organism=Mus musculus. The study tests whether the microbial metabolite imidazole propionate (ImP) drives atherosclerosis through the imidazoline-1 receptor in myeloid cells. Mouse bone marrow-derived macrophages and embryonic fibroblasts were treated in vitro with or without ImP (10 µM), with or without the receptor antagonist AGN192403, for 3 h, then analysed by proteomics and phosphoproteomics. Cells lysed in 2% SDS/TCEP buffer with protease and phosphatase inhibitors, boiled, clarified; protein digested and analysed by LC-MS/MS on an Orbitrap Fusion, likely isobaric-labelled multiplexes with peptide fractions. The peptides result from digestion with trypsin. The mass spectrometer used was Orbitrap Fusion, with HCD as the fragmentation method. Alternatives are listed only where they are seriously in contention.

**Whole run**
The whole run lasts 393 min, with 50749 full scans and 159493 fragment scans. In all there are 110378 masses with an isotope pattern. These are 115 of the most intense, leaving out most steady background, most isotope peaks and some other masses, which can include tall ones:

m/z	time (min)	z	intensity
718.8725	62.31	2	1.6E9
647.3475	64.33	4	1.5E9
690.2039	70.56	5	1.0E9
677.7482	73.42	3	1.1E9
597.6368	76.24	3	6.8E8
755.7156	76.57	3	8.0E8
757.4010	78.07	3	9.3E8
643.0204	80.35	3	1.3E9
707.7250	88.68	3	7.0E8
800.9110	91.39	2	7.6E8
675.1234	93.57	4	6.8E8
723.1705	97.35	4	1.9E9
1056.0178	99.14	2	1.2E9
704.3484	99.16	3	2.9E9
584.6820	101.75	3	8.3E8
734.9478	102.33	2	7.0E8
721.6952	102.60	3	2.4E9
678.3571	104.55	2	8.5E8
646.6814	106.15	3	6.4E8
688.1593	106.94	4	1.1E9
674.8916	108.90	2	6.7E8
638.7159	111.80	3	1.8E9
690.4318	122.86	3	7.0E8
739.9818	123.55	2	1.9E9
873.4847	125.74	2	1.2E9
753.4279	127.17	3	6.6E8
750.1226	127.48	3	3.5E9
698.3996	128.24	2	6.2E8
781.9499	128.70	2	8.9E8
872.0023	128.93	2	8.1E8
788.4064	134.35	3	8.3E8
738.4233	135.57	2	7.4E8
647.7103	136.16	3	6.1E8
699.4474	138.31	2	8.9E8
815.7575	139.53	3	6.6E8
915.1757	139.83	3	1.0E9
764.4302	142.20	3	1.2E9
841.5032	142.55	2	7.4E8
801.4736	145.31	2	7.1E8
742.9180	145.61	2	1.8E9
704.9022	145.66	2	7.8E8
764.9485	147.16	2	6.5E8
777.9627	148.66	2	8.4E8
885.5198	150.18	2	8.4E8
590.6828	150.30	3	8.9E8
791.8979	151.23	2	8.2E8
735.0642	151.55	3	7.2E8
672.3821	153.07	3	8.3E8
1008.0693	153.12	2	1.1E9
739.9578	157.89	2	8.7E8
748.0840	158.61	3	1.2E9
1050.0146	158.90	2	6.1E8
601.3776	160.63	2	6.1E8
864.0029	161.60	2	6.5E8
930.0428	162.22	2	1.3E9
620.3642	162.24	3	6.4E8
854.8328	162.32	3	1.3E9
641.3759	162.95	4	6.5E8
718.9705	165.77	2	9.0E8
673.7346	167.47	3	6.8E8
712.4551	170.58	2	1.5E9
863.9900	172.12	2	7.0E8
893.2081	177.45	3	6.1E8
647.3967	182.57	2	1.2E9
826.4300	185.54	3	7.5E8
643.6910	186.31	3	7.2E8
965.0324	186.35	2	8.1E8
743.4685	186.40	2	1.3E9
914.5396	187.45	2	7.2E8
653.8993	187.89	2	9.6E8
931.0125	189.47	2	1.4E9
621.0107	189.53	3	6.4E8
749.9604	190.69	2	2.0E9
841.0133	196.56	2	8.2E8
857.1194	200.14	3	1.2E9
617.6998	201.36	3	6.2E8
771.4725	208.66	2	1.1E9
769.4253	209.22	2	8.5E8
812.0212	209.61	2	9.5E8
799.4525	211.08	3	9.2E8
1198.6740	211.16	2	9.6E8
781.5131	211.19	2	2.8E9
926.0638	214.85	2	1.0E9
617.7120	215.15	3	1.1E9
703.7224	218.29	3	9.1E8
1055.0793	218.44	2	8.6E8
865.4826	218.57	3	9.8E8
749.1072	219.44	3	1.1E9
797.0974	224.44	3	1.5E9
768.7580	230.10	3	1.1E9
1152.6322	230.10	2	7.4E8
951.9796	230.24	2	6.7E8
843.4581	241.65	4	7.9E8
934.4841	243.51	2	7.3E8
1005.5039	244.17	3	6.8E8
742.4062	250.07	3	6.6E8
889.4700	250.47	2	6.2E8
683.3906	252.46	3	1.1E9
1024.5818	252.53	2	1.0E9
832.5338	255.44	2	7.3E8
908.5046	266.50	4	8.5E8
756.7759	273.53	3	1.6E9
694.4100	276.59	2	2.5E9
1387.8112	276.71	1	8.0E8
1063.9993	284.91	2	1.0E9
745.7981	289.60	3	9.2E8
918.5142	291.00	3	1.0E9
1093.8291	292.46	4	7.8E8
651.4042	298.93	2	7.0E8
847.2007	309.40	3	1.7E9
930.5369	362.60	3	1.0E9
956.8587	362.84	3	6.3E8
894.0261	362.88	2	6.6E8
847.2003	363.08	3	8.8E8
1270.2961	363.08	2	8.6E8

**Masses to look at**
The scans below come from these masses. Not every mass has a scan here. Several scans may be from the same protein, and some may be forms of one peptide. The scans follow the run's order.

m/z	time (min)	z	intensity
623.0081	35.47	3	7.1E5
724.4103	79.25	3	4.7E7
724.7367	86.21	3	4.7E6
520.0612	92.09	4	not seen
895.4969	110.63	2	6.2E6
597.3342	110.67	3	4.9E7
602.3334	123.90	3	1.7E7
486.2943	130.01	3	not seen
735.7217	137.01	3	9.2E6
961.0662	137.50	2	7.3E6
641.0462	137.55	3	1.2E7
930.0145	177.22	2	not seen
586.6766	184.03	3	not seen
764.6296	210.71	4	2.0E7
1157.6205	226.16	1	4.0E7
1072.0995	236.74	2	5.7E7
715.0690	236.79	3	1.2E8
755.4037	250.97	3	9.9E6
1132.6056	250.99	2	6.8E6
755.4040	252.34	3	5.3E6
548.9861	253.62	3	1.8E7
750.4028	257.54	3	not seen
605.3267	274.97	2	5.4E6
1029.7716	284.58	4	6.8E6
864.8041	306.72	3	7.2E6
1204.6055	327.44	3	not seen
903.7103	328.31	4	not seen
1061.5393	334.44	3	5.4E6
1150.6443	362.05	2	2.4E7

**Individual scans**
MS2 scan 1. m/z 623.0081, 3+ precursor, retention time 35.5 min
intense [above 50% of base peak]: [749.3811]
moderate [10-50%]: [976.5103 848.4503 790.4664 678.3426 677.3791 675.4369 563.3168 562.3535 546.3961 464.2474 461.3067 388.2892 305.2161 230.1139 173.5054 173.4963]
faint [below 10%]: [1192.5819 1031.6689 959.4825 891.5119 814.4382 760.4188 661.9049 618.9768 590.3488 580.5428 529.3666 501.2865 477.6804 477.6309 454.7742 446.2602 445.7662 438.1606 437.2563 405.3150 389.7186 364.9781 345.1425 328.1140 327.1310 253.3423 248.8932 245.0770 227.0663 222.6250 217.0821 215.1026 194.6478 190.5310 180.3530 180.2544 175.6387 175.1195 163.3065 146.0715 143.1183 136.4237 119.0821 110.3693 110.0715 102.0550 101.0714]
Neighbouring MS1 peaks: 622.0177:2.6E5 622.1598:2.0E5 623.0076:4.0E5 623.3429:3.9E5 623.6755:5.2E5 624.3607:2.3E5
Proposed peptides:
- LK(+304.21)EDTQVADVTTSR [99%]
Source protein: Fatty acid synthase (Fasn, P19096)
Ion assignments: 101.0714 imm. Q | 102.0550 imm. E | 175.1195 y_1 | 215.1026 internal-DV | 217.0821 internal-DT | 227.0663 internal-ED-H2O | 230.1139 internal-TQ | 245.0770 internal-ED | 305.2161 cleaved tag | 327.1310 internal-DTQ-H2O | 345.1425 internal-DTQ | 437.2563 b_5-H2O++ | 446.2602 b_5++ | 464.2474 y_4 | 501.2865 b_6-H2O++ | 529.3666 b_2-NH3 | 546.3961 b_2 | 562.3535 internal-K(+304.21)E | 563.3168 y_5 | 675.4369 b_3 | 677.3791 internal-K(+304.21)ED | 678.3426 y_6 | 749.3811 y_7 | 790.4664 b_4 | 848.4503 y_8 | 891.5119 b_5 | 959.4825 y_9-NH3 | 976.5103 y_9 | 1192.5819 y_11

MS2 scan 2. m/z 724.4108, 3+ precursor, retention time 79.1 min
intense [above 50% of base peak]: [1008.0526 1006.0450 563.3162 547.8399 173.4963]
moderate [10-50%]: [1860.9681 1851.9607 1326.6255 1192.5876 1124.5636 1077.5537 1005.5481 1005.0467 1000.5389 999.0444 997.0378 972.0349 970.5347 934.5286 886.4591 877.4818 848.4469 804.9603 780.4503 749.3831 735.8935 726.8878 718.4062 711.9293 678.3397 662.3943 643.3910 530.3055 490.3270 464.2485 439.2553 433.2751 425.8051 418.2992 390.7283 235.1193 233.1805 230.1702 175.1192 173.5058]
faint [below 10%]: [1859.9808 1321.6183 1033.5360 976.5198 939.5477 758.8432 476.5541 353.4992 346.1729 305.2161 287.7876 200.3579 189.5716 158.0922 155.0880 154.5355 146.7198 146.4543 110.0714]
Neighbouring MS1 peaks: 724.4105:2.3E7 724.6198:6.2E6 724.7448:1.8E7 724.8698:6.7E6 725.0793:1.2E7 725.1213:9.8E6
Relative to scan 1, the neutral mass is about 304.21 Da heavier. Shared peaks include scan 1's y_1, y_4, y_5, y_6, y_7, y_8, y_9 and y_11.
Proposed peptides:
- (+304.21)-LK(+304.21)EDTQVADVTTSR [99%]
Source protein: Fatty acid synthase (Fasn, P19096)
Ion assignments: 158.0922 y_1-NH3 | 175.1192 y_1 | 305.2161 cleaved tag | 346.1729 y_3-NH3 | 418.2992 b_1 | 425.8051 b_2++ | 464.2485 y_4 | 490.3270 b_3++ | 547.8399 b_4++ | 563.3162 y_5 | 662.3943 b_6++ | 678.3397 y_6 | 711.9293 b_7++ | 718.4062 precursor-H2O+++ | 749.3831 y_7 | 804.9603 b_9++ | 848.4469 y_8 | 976.5198 y_9 | 1077.5537 y_10 | 1192.5876 y_11 | 1321.6183 y_12
Probable second peptide in the scan: (+304.21)-QMEK(+304.21)DETVSDC(+57.02)SPHIANIGR (4+, m/z 724.62): 530.3055 y_5 | 643.3910 y_6 | 780.4503 y_7 | 1124.5636 y_10 | 1326.6255 y_12

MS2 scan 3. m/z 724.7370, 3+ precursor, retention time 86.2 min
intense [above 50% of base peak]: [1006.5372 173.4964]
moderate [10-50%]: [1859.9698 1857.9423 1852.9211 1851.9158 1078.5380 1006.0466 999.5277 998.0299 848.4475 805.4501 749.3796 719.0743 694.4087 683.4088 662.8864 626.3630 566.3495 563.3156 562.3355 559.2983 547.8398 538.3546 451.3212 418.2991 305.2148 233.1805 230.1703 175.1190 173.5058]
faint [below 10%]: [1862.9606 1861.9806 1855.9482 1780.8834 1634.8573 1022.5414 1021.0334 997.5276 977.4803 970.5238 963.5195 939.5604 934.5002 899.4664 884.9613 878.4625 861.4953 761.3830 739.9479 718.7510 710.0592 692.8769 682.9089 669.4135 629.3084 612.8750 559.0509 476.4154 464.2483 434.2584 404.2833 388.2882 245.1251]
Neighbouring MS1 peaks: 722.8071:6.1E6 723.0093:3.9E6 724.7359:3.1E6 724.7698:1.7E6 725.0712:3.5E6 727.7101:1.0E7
Relative to scan 2, the neutral mass is about 0.98 Da heavier. Recurring here: scan 2's b_1, b_4++, y_1, y_4, y_5, y_7 and y_8. Moved by the same mass, divided by the ion's charge: that scan's b_6++ to 662.8864, b_9++ to 805.4501, y_10 to 1078.5380.
Proposed peptides:
- (+304.21)-LK(+304.21)EDTQ(+0.98)VADVTTSR [99%]
Source protein: Fatty acid synthase (Fasn, P19096)
Ion assignments: 175.1190 y_1 | 245.1251 y_2-NH3 | 305.2148 cleaved tag | 418.2991 b_1 | 464.2483 y_4 | 547.8398 b_4++ | 563.3156 y_5 | 662.8864 b_6++ | 749.3796 y_7 | 805.4501 b_9++ | 848.4475 y_8 | 1078.5380 y_10

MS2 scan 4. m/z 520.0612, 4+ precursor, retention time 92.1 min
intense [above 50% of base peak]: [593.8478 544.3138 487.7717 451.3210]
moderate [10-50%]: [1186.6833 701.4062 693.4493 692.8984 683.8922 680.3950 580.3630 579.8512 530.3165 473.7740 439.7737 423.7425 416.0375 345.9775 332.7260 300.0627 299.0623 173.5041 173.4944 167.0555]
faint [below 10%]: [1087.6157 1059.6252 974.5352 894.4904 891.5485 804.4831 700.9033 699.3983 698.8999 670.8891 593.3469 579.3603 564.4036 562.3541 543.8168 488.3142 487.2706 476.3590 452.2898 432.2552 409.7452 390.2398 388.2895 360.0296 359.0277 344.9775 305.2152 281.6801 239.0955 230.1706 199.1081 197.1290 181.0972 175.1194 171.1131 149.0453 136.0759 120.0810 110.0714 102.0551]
Proposed peptides:
- (+304.21)-RQQEQLVPTLEK(+304.21) [99%]
Source protein: Fatty acid synthase (Fasn, P19096)
Ion assignments: 102.0551 imm. E | 171.1131 internal-PT-CO | 181.0972 internal-PT-H2O | 197.1290 internal-VP | 199.1081 internal-PT | 281.6801 y_2-H2O++ | 305.2152 cleaved tag | 423.7425 b_4++ | 451.3210 y_1 | 487.7717 b_5++ | 544.3138 b_6++ | 562.3541 y_2-H2O | 580.3630 y_2 | 593.8478 b_7++ | 683.8922 b_9-H2O++ | 692.8984 b_9++ | 693.4493 y_3 | 891.5485 y_5 | 974.5352 b_5 | 1059.6252 a_6 | 1087.6157 b_6 | 1186.6833 b_7

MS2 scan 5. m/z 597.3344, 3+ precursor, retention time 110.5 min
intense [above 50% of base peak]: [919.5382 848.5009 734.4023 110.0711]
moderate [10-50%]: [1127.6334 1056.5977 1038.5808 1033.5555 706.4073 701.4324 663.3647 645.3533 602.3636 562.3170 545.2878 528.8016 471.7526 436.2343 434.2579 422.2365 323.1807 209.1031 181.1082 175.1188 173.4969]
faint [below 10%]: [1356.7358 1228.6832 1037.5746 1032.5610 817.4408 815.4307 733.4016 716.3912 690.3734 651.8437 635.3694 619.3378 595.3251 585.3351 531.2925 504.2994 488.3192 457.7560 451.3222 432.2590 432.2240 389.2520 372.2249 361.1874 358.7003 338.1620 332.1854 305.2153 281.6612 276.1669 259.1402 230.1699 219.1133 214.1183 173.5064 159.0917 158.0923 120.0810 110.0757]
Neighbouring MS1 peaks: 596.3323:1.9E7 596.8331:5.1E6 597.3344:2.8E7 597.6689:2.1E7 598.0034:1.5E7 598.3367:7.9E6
Proposed peptides:
- (+304.21)-EQTAHAFVNVLTR [99%]
Source protein: Fatty acid synthase (Fasn, P19096)
Ion assignments: 110.0711 imm. H | 120.0810 imm. F | 158.0923 y_1-NH3 | 175.1188 y_1 | 181.1082 internal-AH-CO | 209.1031 internal-AH | 214.1183 internal-VN | 219.1133 internal-AF | 259.1402 y_2-NH3 | 276.1669 y_2 | 305.2153 cleaved tag | 361.1874 internal-FVN | 372.2249 y_3-NH3 | 389.2520 y_3 | 432.2240 internal-AFVN | 434.2579 b_1 | 436.2343 b_5++ | 471.7526 b_6++ | 488.3192 y_4 | 528.8016 y_9++ | 545.2878 b_7++ | 562.3170 b_2 | 585.3351 y_5-NH3 | 602.3636 y_5 | 635.3694 a_3 | 645.3533 b_3-H2O | 651.8437 b_9++ | 663.3647 b_3 | 701.4324 y_6 | 706.4073 a_4 | 716.3912 b_4-H2O | 734.4023 b_4 | 848.5009 y_7 | 919.5382 y_8 | 1038.5808 y_9-H2O | 1056.5977 y_9 | 1127.6334 y_10 | 1228.6832 y_11 | 1356.7358 y_12

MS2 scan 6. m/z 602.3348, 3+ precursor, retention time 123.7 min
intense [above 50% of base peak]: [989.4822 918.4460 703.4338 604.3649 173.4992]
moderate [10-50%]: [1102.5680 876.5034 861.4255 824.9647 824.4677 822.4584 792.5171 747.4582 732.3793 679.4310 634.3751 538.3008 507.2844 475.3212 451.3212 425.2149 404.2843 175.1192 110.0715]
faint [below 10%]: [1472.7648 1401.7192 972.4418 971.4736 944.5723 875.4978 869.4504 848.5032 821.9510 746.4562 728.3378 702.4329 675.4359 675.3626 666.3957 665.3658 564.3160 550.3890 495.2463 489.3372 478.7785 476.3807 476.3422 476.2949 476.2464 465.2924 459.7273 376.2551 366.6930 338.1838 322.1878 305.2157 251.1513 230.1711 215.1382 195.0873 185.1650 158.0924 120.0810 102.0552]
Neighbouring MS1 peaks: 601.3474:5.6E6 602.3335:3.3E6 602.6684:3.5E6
Proposed peptides:
- (+304.21)-VAEVLAGEGHLYSR [99%]
Source protein: Fatty acid synthase (Fasn, P19096)
Ion assignments: 102.0552 imm. E | 110.0715 imm. H | 158.0924 y_1-NH3 | 175.1192 y_1 | 195.0873 internal-GH | 251.1513 internal-HL | 305.2157 cleaved tag | 338.1838 y_5++ | 366.6930 y_6++ | 404.2843 b_1 | 425.2149 y_3 | 459.7273 y_8++ | 475.3212 b_2 | 495.2463 y_9++ | 538.3008 y_4 | 604.3649 b_3 | 675.3626 y_5 | 675.4359 a_4 | 703.4338 b_4 | 732.3793 y_6 | 861.4255 y_7 | 918.4460 y_8 | 944.5723 b_7 | 971.4736 y_9-H2O | 989.4822 y_9 | 1102.5680 y_10 | 1401.7192 y_13

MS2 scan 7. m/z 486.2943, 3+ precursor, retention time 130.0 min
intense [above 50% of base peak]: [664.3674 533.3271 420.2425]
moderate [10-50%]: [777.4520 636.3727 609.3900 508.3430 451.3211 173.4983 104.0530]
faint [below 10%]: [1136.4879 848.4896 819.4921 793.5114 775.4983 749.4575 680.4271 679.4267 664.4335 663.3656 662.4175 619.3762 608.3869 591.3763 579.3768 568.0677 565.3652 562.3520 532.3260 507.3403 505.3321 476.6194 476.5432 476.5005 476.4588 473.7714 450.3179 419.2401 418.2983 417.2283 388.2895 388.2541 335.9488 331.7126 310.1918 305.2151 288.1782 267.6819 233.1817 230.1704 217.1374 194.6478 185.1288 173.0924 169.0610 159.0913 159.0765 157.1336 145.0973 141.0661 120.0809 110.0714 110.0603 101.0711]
Proposed peptides:
- (+304.21)-DIMLATGK(+304.21) [99%]
Source protein: Fatty acid synthase (Fasn, P19096)
Ion assignments: 104.0530 imm. M | 141.0661 internal-TG-H2O | 145.0973 internal-AT-CO | 157.1336 internal-LA-CO | 159.0765 internal-TG | 173.0924 internal-AT | 185.1288 internal-LA | 305.2151 cleaved tag | 331.7126 y_4-H2O++ | 388.2541 y_5-H2O++ | 420.2425 b_1 | 451.3211 y_1 | 505.3321 a_2 | 508.3430 y_2 | 533.3271 b_2 | 591.3763 y_3-H2O | 609.3900 y_3 | 636.3727 a_3 | 662.4175 y_4-H2O | 664.3674 b_3 | 680.4271 y_4 | 749.4575 a_4 | 775.4983 y_5-H2O | 777.4520 b_4 | 793.5114 y_5 | 848.4896 b_5

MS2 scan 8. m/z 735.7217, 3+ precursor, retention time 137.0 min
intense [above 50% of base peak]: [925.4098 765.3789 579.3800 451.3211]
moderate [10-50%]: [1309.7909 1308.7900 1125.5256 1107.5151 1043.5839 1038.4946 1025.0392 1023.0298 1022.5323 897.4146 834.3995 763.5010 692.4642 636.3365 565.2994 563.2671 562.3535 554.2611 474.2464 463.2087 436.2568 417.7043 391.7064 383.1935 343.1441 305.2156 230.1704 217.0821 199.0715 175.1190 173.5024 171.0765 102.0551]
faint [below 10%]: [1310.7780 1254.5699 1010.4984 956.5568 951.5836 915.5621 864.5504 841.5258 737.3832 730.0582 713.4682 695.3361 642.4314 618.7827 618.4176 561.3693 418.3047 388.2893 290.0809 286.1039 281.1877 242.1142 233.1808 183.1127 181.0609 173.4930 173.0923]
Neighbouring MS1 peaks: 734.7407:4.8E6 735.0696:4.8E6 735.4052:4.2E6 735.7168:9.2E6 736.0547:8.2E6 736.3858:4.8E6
Proposed peptides:
- (+304.21)-MEAEC(+57.02)LSESTALQK(+304.21) [99%]
Source protein: Fatty acid synthase (Fasn, P19096)
Ion assignments: 102.0551 imm. E | 173.0923 internal-TA | 199.0715 internal-SE-H2O | 217.0821 internal-SE | 290.0809 internal-EC(+57.02) | 305.2156 cleaved tag | 436.2568 b_1 | 451.3211 y_1 | 561.3693 y_2-H2O | 562.3535 y_2-NH3 | 565.2994 b_2 | 579.3800 y_2 | 636.3365 b_3 | 692.4642 y_3 | 737.3832 a_4 | 763.5010 y_4 | 765.3789 b_4 | 864.5504 y_5 | 897.4146 a_5 | 925.4098 b_5 | 951.5836 y_6 | 1010.4984 a_6 | 1038.4946 b_6 | 1107.5151 b_7-H2O | 1125.5256 b_7 | 1254.5699 b_8

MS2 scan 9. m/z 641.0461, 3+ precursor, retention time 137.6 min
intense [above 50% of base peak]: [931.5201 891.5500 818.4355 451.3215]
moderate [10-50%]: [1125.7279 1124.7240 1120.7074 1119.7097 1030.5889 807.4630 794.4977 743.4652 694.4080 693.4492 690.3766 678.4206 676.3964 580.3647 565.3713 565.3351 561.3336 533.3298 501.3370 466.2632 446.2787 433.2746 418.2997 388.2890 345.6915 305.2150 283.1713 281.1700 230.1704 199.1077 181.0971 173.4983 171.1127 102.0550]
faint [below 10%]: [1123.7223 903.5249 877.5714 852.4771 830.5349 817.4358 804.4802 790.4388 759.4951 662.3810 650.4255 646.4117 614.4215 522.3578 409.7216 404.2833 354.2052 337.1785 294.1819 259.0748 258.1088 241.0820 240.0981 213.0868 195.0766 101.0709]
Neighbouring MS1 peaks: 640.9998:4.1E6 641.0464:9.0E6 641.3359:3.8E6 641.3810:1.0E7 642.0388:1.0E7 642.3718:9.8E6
Relative to scan 4, the neutral mass is about 156.10 Da lighter. The peaks in common include scan 4's y_1, y_2, y_3 and y_5. Shifted by that mass: scan 4's b_5 to 818.4355 (b_4 here), b_6 to 931.5201 (b_5 here), b_7 to 1030.5889 (b_6 here).
Proposed peptides:
- (+304.21)-QQEQLVPTLEK(+304.21) [99%]
Source protein: Fatty acid synthase (Fasn, P19096)
Ion assignments: 101.0709 imm. Q | 102.0550 imm. E | 171.1127 internal-PT-CO | 181.0971 internal-PT-H2O | 199.1077 internal-PT | 240.0981 internal-QE-H2O | 258.1088 internal-QE | 305.2150 cleaved tag | 433.2746 b_1 | 446.2787 y_5++ | 451.3215 y_1 | 561.3336 b_2 | 580.3647 y_2 | 662.3810 a_3 | 690.3766 b_3 | 693.4492 y_3 | 790.4388 a_4 | 794.4977 y_4 | 818.4355 b_4 | 891.5500 y_5 | 903.5249 a_5 | 931.5201 b_5 | 1030.5889 b_6
Probable second peptide in the scan: (+304.21)-LM(+15.99)IEM(+15.99)DGTENK(+304.21) (3+, m/z 641.00): 565.3351 b_2 | 678.4206 b_3 | 694.4080 y_3 | 807.4630 b_4 | 852.4771 y_5

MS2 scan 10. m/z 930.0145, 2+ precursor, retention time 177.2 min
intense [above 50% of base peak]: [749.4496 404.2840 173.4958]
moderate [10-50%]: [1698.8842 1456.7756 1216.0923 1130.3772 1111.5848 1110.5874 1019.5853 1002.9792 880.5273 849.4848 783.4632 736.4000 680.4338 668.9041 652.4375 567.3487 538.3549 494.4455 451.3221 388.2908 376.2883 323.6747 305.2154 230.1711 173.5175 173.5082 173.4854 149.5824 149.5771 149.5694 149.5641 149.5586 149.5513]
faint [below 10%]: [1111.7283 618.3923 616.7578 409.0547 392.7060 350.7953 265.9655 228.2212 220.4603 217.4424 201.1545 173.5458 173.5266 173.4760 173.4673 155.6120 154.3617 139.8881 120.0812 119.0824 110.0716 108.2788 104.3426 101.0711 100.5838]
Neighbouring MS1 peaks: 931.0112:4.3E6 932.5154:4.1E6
Proposed peptides:
- (+304.21)-VYLWEDPNSK(+304.21) [99%]
Source protein: Fatty acid synthase (Fasn, P19096)
Ion assignments: 305.2154 cleaved tag | 376.2883 a_1 | 404.2840 b_1 | 451.3221 y_1 | 538.3549 y_2 | 567.3487 b_2 | 652.4375 a_3 | 680.4338 b_3 | 749.4496 y_4 | 1110.5874 b_6 | 1111.5848 b_6 13C

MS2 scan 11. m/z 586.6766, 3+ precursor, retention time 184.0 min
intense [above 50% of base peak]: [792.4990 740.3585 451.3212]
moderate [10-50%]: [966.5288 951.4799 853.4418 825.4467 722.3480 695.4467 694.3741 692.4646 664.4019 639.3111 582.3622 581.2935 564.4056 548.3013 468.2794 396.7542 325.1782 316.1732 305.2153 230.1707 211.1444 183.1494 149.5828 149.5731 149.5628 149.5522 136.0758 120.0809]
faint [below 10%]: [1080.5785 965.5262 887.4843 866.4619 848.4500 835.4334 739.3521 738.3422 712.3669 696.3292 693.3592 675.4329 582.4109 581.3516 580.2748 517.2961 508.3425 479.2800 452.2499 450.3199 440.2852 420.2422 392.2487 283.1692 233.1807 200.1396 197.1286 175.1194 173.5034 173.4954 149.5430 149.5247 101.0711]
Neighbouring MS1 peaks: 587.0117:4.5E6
Proposed peptides:
- (+304.21)-SSC(+57.02)TIIPLMK(+304.21) [99%]
Source protein: Fatty acid synthase (Fasn, P19096)
Ion assignments: 183.1494 internal-IP-CO | 211.1444 internal-IP | 283.1692 y_2-NH3++ | 305.2153 cleaved tag | 392.2487 b_1 | 396.7542 y_4++ | 451.3212 y_1 | 479.2800 b_2 | 582.3622 y_2 | 639.3111 b_3 | 695.4467 y_3 | 712.3669 a_4 | 722.3480 b_4-H2O | 740.3585 b_4 | 792.4990 y_4 | 825.4467 a_5 | 835.4334 b_5-H2O | 853.4418 b_5 | 966.5288 b_6

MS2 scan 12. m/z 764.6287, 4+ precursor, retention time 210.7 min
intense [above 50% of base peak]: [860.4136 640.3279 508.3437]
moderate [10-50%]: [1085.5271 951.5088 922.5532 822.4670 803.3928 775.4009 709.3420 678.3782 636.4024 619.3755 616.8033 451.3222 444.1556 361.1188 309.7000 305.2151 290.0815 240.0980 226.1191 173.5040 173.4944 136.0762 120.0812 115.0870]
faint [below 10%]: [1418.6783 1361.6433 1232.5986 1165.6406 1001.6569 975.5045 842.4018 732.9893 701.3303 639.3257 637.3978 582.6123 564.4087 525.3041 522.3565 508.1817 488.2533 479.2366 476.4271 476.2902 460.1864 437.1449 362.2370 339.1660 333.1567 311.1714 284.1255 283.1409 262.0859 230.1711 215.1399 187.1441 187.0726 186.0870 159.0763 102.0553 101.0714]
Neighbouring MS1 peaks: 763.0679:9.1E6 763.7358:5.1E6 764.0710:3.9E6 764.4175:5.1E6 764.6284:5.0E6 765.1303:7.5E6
Proposed peptides:
- (+304.21)-GYDYGPQFQGIC(+57.02)EATLEGEQGK(+304.21) [99%]
Source protein: Fatty acid synthase (Fasn, P19096)
Ion assignments: 101.0714 imm. Q | 102.0553 imm. E | 120.0812 imm. F | 136.0762 imm. Y | 159.0763 internal-EG-CO | 186.0870 internal-QG | 187.0726 internal-EG | 187.1441 internal-TL-CO | 215.1399 internal-TL | 226.1191 internal-PQ | 262.0859 internal-C(+57.02)E-CO | 283.1409 internal-GPQ | 290.0815 internal-C(+57.02)E | 305.2151 cleaved tag | 333.1567 internal-FQG | 361.1188 internal-C(+57.02)EA | 362.2370 b_1 | 451.3222 y_1 | 460.1864 internal-GIC(+57.02)E | 508.3437 y_2 | 525.3041 b_2 | 619.3755 y_3-NH3 | 636.4024 y_3 | 640.3279 b_3 | 775.4009 a_4 | 803.3928 b_4 | 822.4670 y_5 | 842.4018 b_5-H2O | 860.4136 b_5 | 951.5088 y_6 | 1085.5271 b_7 | 1165.6406 y_8 | 1232.5986 b_8

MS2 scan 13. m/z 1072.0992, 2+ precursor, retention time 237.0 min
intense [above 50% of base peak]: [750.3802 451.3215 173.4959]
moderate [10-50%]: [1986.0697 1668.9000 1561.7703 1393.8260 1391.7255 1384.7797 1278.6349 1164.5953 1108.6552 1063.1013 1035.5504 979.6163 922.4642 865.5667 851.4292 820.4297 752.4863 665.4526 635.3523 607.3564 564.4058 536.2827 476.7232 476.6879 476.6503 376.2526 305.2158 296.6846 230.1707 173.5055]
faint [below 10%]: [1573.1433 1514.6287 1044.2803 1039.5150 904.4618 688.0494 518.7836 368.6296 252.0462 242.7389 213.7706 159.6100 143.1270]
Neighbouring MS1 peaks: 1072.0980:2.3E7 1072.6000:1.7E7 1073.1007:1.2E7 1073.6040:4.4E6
Proposed peptides:
- (+304.21)-AC(+57.02)VDTALENLSTLK(+304.21) [99%]
Source protein: Fatty acid synthase (Fasn, P19096)
Ion assignments: 305.2158 cleaved tag | 376.2526 b_1 | 451.3215 y_1 | 536.2827 b_2 | 564.4058 y_2 | 607.3564 a_3 | 635.3523 b_3 | 665.4526 y_3 | 750.3802 b_4 | 752.4863 y_4 | 851.4292 b_5 | 865.5667 y_5 | 904.4618 b_6-H2O | 922.4642 b_6 | 979.6163 y_6 | 1035.5504 b_7 | 1063.1013 precursor-H2O++ | 1108.6552 y_7 | 1164.5953 b_8 | 1278.6349 b_9 | 1391.7255 b_10 | 1393.8260 y_10

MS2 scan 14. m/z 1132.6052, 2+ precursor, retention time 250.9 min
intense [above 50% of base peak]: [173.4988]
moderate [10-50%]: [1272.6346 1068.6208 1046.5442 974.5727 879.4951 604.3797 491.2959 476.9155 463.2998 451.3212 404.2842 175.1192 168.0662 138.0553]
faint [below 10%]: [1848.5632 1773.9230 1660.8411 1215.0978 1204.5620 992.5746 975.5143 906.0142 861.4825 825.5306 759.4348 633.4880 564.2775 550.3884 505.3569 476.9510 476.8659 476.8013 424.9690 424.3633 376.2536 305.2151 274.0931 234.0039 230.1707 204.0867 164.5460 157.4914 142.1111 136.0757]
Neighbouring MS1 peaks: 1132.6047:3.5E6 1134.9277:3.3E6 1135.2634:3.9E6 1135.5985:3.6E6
Proposed peptides:
- (+304.21)-WLSTSIPEAQWQSSLAR [90%]
Source protein: Fatty acid synthase (Fasn, P19096)
Ion assignments: 175.1192 y_1 | 305.2151 cleaved tag | 463.2998 a_1 | 491.2959 b_1 | 604.3797 b_2 | 861.4825 b_5-H2O | 879.4951 b_5 | 974.5727 b_6-H2O | 975.5143 y_8 | 992.5746 b_6 | 1046.5442 y_9 | 1272.6346 y_11 | 1660.8411 y_15 | 1773.9230 y_16

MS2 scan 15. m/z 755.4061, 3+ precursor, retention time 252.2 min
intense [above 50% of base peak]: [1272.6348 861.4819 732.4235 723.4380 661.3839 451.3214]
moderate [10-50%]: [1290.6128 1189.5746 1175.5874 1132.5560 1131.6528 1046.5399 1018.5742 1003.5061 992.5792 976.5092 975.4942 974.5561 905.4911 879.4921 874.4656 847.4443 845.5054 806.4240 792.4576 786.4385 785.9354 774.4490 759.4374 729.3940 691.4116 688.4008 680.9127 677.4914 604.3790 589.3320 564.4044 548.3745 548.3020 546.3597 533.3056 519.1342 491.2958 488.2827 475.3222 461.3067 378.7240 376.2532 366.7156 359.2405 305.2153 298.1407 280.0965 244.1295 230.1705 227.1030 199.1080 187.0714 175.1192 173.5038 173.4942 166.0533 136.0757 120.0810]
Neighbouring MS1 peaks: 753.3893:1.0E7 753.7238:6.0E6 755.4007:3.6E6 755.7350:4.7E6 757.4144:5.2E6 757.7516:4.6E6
The same neutral mass as scan 14, in a different charge state. Shared peaks include that scan's b_1, b_2, b_5, b_6, y_1, y_8, y_9 and y_11.
Proposed peptides:
- (+304.21)-WLSTSIPEAQWQSSLAR [99%]
Source protein: Fatty acid synthase (Fasn, P19096)
Ion assignments: 175.1192 y_1 | 298.1407 internal-PEA | 305.2153 cleaved tag | 359.2405 y_3 | 491.2958 b_1 | 533.3056 y_5 | 604.3790 b_2 | 691.4116 b_3 | 774.4490 b_4-H2O | 792.4576 b_4 | 847.4443 y_7 | 861.4819 b_5-H2O | 879.4921 b_5 | 974.5561 b_6-H2O | 975.4942 y_8 | 992.5792 b_6 | 1046.5399 y_9 | 1175.5874 y_10 | 1272.6348 y_11

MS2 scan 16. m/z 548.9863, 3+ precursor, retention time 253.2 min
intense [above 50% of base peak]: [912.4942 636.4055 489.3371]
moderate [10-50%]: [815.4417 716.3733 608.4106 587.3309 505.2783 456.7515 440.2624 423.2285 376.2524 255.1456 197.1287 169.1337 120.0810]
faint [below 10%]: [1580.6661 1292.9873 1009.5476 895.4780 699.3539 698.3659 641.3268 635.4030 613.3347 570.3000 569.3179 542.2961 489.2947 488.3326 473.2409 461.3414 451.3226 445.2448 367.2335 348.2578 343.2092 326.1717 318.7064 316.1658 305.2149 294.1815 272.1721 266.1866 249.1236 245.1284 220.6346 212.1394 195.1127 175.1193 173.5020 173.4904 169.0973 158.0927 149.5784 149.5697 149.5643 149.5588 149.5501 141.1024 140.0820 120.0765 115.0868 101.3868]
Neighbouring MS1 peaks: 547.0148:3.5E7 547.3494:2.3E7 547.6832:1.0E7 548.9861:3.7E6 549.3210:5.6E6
Proposed peptides:
- (+304.21)-ALFPPVEFPAPR [99%]
Source protein: Fatty acid synthase (Fasn, P19096)
Ion assignments: 120.0810 imm. F | 141.1024 internal-PA-CO | 158.0927 y_1-NH3 | 169.0973 internal-PA | 169.1337 internal-PV-CO | 175.1193 y_1 | 195.1127 internal-PP | 197.1287 internal-PV | 220.6346 y_4++ | 245.1284 internal-FP | 255.1456 y_2-NH3 | 272.1721 y_2 | 294.1815 internal-PPV | 305.2149 cleaved tag | 316.1658 internal-FPA | 326.1717 internal-PVE | 343.2092 y_3 | 348.2578 a_1 | 376.2524 b_1 | 440.2624 y_4 | 456.7515 y_8++ | 461.3414 a_2 | 473.2409 internal-PVEF | 489.3371 b_2 | 505.2783 y_9++ | 570.3000 y_5-NH3 | 587.3309 y_5 | 608.4106 a_3 | 636.4055 b_3 | 641.3268 internal-PVEFPA | 698.3659 y_6-H2O | 699.3539 y_6-NH3 | 716.3733 y_6 | 815.4417 y_7 | 912.4942 y_8 | 1009.5476 y_9

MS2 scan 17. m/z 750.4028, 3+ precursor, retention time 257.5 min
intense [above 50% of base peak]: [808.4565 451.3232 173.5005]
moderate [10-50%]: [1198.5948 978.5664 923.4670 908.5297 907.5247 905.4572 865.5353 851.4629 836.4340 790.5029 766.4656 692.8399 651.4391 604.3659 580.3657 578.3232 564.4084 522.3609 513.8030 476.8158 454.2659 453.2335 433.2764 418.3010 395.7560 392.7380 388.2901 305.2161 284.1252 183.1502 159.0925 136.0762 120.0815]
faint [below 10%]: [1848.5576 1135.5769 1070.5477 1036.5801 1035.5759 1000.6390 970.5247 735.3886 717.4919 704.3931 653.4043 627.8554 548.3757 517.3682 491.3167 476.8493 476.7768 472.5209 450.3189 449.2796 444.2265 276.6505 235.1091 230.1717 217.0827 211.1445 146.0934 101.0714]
Proposed peptides:
- (+304.21)-SVEDTSFQWVDSLK(+304.21) [99%]
Source protein: Fatty acid synthase (Fasn, P19096)
Ion assignments: 101.0714 imm. Q | 120.0815 imm. F | 159.0925 imm. W | 305.2161 cleaved tag | 433.2764 y_5++ | 451.3232 y_1 | 491.3167 b_2 | 564.4084 y_2 | 651.4391 y_3 | 735.3886 b_4 | 766.4656 y_4 | 836.4340 b_5 | 865.5353 y_5 | 905.4572 b_6-H2O | 923.4670 b_6 | 1070.5477 b_7 | 1198.5948 b_8

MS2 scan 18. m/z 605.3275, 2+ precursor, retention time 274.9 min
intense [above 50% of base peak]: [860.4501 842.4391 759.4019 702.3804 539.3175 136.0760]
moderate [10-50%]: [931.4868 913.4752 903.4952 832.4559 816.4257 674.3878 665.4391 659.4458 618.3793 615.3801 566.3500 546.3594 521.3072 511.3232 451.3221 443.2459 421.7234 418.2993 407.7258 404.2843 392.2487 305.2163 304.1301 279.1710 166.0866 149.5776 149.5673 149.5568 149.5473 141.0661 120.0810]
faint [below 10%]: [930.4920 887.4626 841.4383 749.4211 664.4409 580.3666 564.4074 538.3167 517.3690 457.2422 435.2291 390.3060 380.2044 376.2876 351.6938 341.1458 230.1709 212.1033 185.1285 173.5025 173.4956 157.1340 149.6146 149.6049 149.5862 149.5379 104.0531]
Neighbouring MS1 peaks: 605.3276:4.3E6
Proposed peptides:
- (+304.21)-SFYGTALF [99%]
Source protein: Fatty acid synthase (Fasn, P19096)
Ion assignments: 120.0810 imm. F | 136.0760 imm. Y | 157.1340 internal-AL-CO | 166.0866 y_1 | 185.1285 internal-AL | 279.1710 y_2 | 305.2163 cleaved tag | 392.2487 b_1 | 511.3232 a_2 | 521.3072 b_2-H2O | 539.3175 b_2 | 674.3878 a_3 | 702.3804 b_3 | 759.4019 b_4 | 832.4559 a_5 | 842.4391 b_5-H2O | 860.4501 b_5 | 903.4952 a_6 | 913.4752 b_6-H2O | 931.4868 b_6

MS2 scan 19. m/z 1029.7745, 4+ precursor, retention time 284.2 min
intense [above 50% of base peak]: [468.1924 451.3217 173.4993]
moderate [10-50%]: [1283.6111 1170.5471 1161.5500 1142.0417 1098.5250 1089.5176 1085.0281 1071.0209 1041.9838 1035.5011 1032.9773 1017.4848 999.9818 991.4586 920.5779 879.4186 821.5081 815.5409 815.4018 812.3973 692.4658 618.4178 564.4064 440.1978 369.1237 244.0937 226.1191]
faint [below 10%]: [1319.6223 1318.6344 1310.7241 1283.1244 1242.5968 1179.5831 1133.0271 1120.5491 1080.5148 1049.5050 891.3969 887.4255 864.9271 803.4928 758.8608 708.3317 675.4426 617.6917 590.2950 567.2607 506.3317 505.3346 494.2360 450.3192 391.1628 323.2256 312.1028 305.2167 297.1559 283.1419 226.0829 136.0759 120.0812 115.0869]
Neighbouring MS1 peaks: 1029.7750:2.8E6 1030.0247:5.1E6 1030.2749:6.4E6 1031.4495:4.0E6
Proposed peptides:
- (+304.21)-C(+57.02)PAGVVPAC(+57.02)HN(-17.03)SEDTVTISGPQAAVNEFVEQLK(+304.21) [30%]
Source protein: Fatty acid synthase (Fasn, P19096), if the peptide is right
Ion assignments: 120.0812 imm. F | 226.0829 internal-NE-H2O | 226.1191 internal-PQ | 244.0937 internal-NE | 283.1419 internal-GPQ | 297.1559 internal-PQA | 305.2167 cleaved tag | 391.1628 internal-NEF | 451.3217 y_1 | 564.4064 y_2 | 675.4426 y_3-NH3 | 692.4658 y_3 | 803.4928 y_4-H2O | 821.5081 y_4 | 891.3969 b_14++ | 920.5779 y_5 | 991.4586 b_16++ | 1032.9773 b_17-H2O++ | 1041.9838 b_17++ | 1089.5176 b_18-H2O++ | 1098.5250 b_18++ | 1133.0271 b_19-H2O++ | 1142.0417 b_19++ | 1161.5500 b_20-H2O++ | 1170.5471 b_20++ | 1310.7241 y_8 | 1318.6344 b_23++

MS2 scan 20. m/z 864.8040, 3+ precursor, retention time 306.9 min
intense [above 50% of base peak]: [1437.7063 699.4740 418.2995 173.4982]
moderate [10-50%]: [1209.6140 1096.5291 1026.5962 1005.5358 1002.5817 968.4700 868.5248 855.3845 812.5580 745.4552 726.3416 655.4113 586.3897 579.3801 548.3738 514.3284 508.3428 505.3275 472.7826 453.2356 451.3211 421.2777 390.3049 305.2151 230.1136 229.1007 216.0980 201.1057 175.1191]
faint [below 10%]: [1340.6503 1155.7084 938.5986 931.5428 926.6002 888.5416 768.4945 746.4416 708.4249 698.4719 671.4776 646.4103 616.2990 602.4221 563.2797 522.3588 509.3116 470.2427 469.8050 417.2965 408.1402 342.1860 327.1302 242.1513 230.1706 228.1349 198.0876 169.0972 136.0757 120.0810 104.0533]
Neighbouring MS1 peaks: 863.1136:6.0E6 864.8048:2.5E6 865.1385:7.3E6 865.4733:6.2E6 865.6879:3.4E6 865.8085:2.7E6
Proposed peptides:
- (+304.21)-IPALLNTQPMLQLEYTATDR [99%]
Source protein: Fatty acid synthase (Fasn, P19096)
Ion assignments: 104.0533 imm. M | 136.0757 imm. Y | 169.0972 internal-PA | 175.1191 y_1 | 198.0876 internal-NT-H2O | 201.1057 internal-PM-CO | 216.0980 internal-NT | 228.1349 internal-LN | 229.1007 internal-PM | 230.1136 internal-TQ | 242.1513 internal-LQ | 305.2151 cleaved tag | 342.1860 internal-PML | 390.3049 a_1 | 418.2995 b_1 | 470.2427 internal-QPML | 509.3116 internal-PALLN | 563.2797 y_5 | 586.3897 b_3 | 671.4776 a_4 | 699.4740 b_4 | 726.3416 y_6 | 812.5580 b_5 | 855.3845 y_7 | 926.6002 b_6 | 968.4700 y_8 | 1096.5291 y_9 | 1155.7084 b_8 | 1209.6140 y_10 | 1340.6503 y_11 | 1437.7063 y_12
Probable second peptide in the scan: (+304.21)-LLDLENIQIPEAPPPVPK(+304.21) (3+, m/z 864.52): 451.3211 y_1 | 548.3738 y_2 | 646.4103 b_3 | 888.5416 b_5 | 938.5986 y_6 | 1002.5817 b_6

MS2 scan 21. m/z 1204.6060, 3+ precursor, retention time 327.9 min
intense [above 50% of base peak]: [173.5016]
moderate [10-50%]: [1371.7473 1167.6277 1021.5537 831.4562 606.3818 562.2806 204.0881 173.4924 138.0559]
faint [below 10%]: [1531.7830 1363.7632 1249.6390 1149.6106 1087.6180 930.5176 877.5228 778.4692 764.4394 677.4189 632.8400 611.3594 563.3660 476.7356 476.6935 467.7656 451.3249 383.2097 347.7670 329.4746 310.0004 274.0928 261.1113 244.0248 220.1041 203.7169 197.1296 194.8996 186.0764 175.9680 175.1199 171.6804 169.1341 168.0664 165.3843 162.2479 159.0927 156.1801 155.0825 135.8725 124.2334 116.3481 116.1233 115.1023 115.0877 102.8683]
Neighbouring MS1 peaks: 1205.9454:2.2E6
Proposed peptides:
- (+304.21)-STLATSSSQPVWLTAMDC(+57.02)PTSGVVGLVNC(+57.02)LR [90%]
Source protein: Fatty acid synthase (Fasn, P19096)
Ion assignments: 159.0927 imm. W | 175.1199 y_1 | 383.2097 internal-PVW | 562.2806 y_4 | 606.3818 b_3 | 677.4189 b_4 | 778.4692 b_5 | 831.4562 y_7 | 930.5176 y_8 | 1021.5537 b_8-H2O | 1149.6106 b_9-H2O | 1167.6277 b_9 | 1371.7473 y_13 | 1531.7830 y_14

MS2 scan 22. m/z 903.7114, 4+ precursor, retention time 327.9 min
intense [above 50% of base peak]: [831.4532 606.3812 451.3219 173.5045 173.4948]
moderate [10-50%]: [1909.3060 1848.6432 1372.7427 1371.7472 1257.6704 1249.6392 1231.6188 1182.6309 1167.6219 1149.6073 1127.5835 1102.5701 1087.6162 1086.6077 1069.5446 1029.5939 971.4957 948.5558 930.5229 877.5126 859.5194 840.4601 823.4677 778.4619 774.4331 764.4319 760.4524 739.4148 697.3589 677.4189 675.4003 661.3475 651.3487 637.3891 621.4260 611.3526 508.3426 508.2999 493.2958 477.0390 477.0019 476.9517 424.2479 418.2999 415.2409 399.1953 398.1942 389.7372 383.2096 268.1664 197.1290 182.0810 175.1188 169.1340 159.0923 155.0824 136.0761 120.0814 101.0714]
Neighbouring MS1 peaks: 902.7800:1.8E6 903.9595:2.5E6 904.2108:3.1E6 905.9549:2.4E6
Same neutral mass as scan 21, at another charge and at about the same time. Recurring here: that scan's b_3, b_4, b_5, b_9, y_1, y_7, y_8 and y_13.
Proposed peptides:
- (+304.21)-STLATSSSQPVWLTAMDC(+57.02)PTSGVVGLVNC(+57.02)LR [90%]
Source protein: Fatty acid synthase (Fasn, P19096)
Ion assignments: 101.0714 imm. Q | 159.0923 imm. W | 175.1188 y_1 | 383.2096 internal-PVW | 493.2958 b_2 | 606.3812 b_3 | 661.3475 y_5 | 677.4189 b_4 | 760.4524 b_5-H2O | 774.4331 y_6 | 778.4619 b_5 | 831.4532 y_7 | 930.5229 y_8 | 1029.5939 y_9 | 1086.6077 y_10 | 1087.6162 y_10 13C | 1149.6073 b_9-H2O | 1167.6219 b_9 | 1257.6704 y_12-NH3 | 1371.7472 y_13 | 1372.7427 y_13 13C

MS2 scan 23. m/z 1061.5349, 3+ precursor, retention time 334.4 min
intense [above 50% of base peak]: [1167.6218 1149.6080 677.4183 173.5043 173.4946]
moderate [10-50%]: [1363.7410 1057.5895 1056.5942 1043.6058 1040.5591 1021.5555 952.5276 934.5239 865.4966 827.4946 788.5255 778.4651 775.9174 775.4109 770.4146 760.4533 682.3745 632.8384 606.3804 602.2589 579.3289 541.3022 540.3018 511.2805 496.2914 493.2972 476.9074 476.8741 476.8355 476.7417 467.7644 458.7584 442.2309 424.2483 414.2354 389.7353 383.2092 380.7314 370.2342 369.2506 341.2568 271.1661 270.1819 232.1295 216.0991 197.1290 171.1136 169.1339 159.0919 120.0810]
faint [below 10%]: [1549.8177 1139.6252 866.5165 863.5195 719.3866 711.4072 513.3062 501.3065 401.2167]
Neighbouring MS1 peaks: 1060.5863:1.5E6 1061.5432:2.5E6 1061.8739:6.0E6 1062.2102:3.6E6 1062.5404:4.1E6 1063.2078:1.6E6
Against scan 21, the neutral mass is about 429.21 Da lighter. Recurring here: scan 21's b_3, b_4, b_5 and b_9. Shifted by that mass: that scan's y_8 to 501.3065 (y_5 here).
Proposed peptides:
- (+304.21)-STLATSSSQPVWLTAMDC(+57.02)PTSGVVGLVN [90%]
Source protein: Fatty acid synthase (Fasn, P19096)
Ion assignments: 159.0919 imm. W | 232.1295 y_2 | 270.1819 internal-VGL | 369.2506 internal-VVGL | 383.2092 internal-PVW | 401.2167 internal-WLT | 442.2309 internal-PTSGV | 493.2972 b_2 | 496.2914 internal-PVWL | 501.3065 y_5 | 541.3022 internal-PTSGVV | 606.3804 b_3 | 677.4183 b_4 | 760.4533 b_5-H2O | 778.4651 b_5 | 865.4966 b_6 | 934.5239 b_7-H2O | 952.5276 b_7 | 1021.5555 b_8-H2O | 1139.6252 a_9 | 1149.6080 b_9-H2O | 1167.6218 b_9 | 1363.7410 b_11 | 1549.8177 b_12

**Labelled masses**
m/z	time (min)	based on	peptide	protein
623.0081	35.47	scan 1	LK(+304.21)EDTQVADVTTSR	Fasn
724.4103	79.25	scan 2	(+304.21)-LK(+304.21)EDTQVADVTTSR	Fasn
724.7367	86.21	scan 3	(+304.21)-LK(+304.21)EDTQ(+0.98)VADVTTSR	Fasn
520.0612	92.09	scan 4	(+304.21)-RQQEQLVPTLEK(+304.21)	Fasn
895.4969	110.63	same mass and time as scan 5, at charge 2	(+304.21)-EQTAHAFVNVLTR	Fasn
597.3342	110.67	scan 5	(+304.21)-EQTAHAFVNVLTR	Fasn
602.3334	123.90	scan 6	(+304.21)-VAEVLAGEGHLYSR	Fasn
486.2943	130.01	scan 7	(+304.21)-DIMLATGK(+304.21)	Fasn
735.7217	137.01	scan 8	(+304.21)-MEAEC(+57.02)LSESTALQK(+304.21)	Fasn
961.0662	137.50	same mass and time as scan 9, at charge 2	(+304.21)-QQEQLVPTLEK(+304.21)	Fasn
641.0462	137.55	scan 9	(+304.21)-QQEQLVPTLEK(+304.21)	Fasn
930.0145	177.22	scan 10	(+304.21)-VYLWEDPNSK(+304.21)	Fasn
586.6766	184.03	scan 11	(+304.21)-SSC(+57.02)TIIPLMK(+304.21)	Fasn
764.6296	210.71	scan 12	(+304.21)-GYDYGPQFQGIC(+57.02)EATLEGEQGK(+304.21)	Fasn
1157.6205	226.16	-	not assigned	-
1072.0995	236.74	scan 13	(+304.21)-AC(+57.02)VDTALENLSTLK(+304.21)	Fasn
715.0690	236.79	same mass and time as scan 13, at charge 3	(+304.21)-AC(+57.02)VDTALENLSTLK(+304.21)	Fasn
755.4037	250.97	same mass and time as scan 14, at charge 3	(+304.21)-WLSTSIPEAQWQSSLAR	Fasn
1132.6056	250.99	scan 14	(+304.21)-WLSTSIPEAQWQSSLAR	Fasn
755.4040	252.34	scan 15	(+304.21)-WLSTSIPEAQWQSSLAR	Fasn
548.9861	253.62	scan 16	(+304.21)-ALFPPVEFPAPR	Fasn
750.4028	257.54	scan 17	(+304.21)-SVEDTSFQWVDSLK(+304.21)	Fasn
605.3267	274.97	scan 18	(+304.21)-SFYGTALF	Fasn
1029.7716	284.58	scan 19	(+304.21)-C(+57.02)PAGVVPAC(+57.02)HN(-17.03)SEDTVTISGPQAAVNEFVEQLK(+304.21) (only a guess)	Fasn, if the peptide is right
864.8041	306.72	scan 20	(+304.21)-IPALLNTQPMLQLEYTATDR	Fasn
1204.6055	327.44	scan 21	(+304.21)-STLATSSSQPVWLTAMDC(+57.02)PTSGVVGLVNC(+57.02)LR	Fasn
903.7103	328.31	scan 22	(+304.21)-STLATSSSQPVWLTAMDC(+57.02)PTSGVVGLVNC(+57.02)LR	Fasn
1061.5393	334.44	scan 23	(+304.21)-STLATSSSQPVWLTAMDC(+57.02)PTSGVVGLVN	Fasn
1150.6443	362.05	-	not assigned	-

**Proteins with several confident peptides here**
- Scans 1, 2, 3, 4, 5, 6, 7, 8, 9, 10, 11, 12, 13, 14, 15, 16, 17, 18, 20, 21, 22 and 23: 18 peptides of Fatty acid synthase (Fasn, P19096). These scans cover residues 712-728, 777-786, 814-825, 958-967, 999-1020, 1070-1083, 1106-1117, 1124-1137, 1221-1234, 1237-1270, 1388-1395, 1410-1454, 1519-1531 and 1568-1575 of its 2504 residues. Scan 19 may belong here too.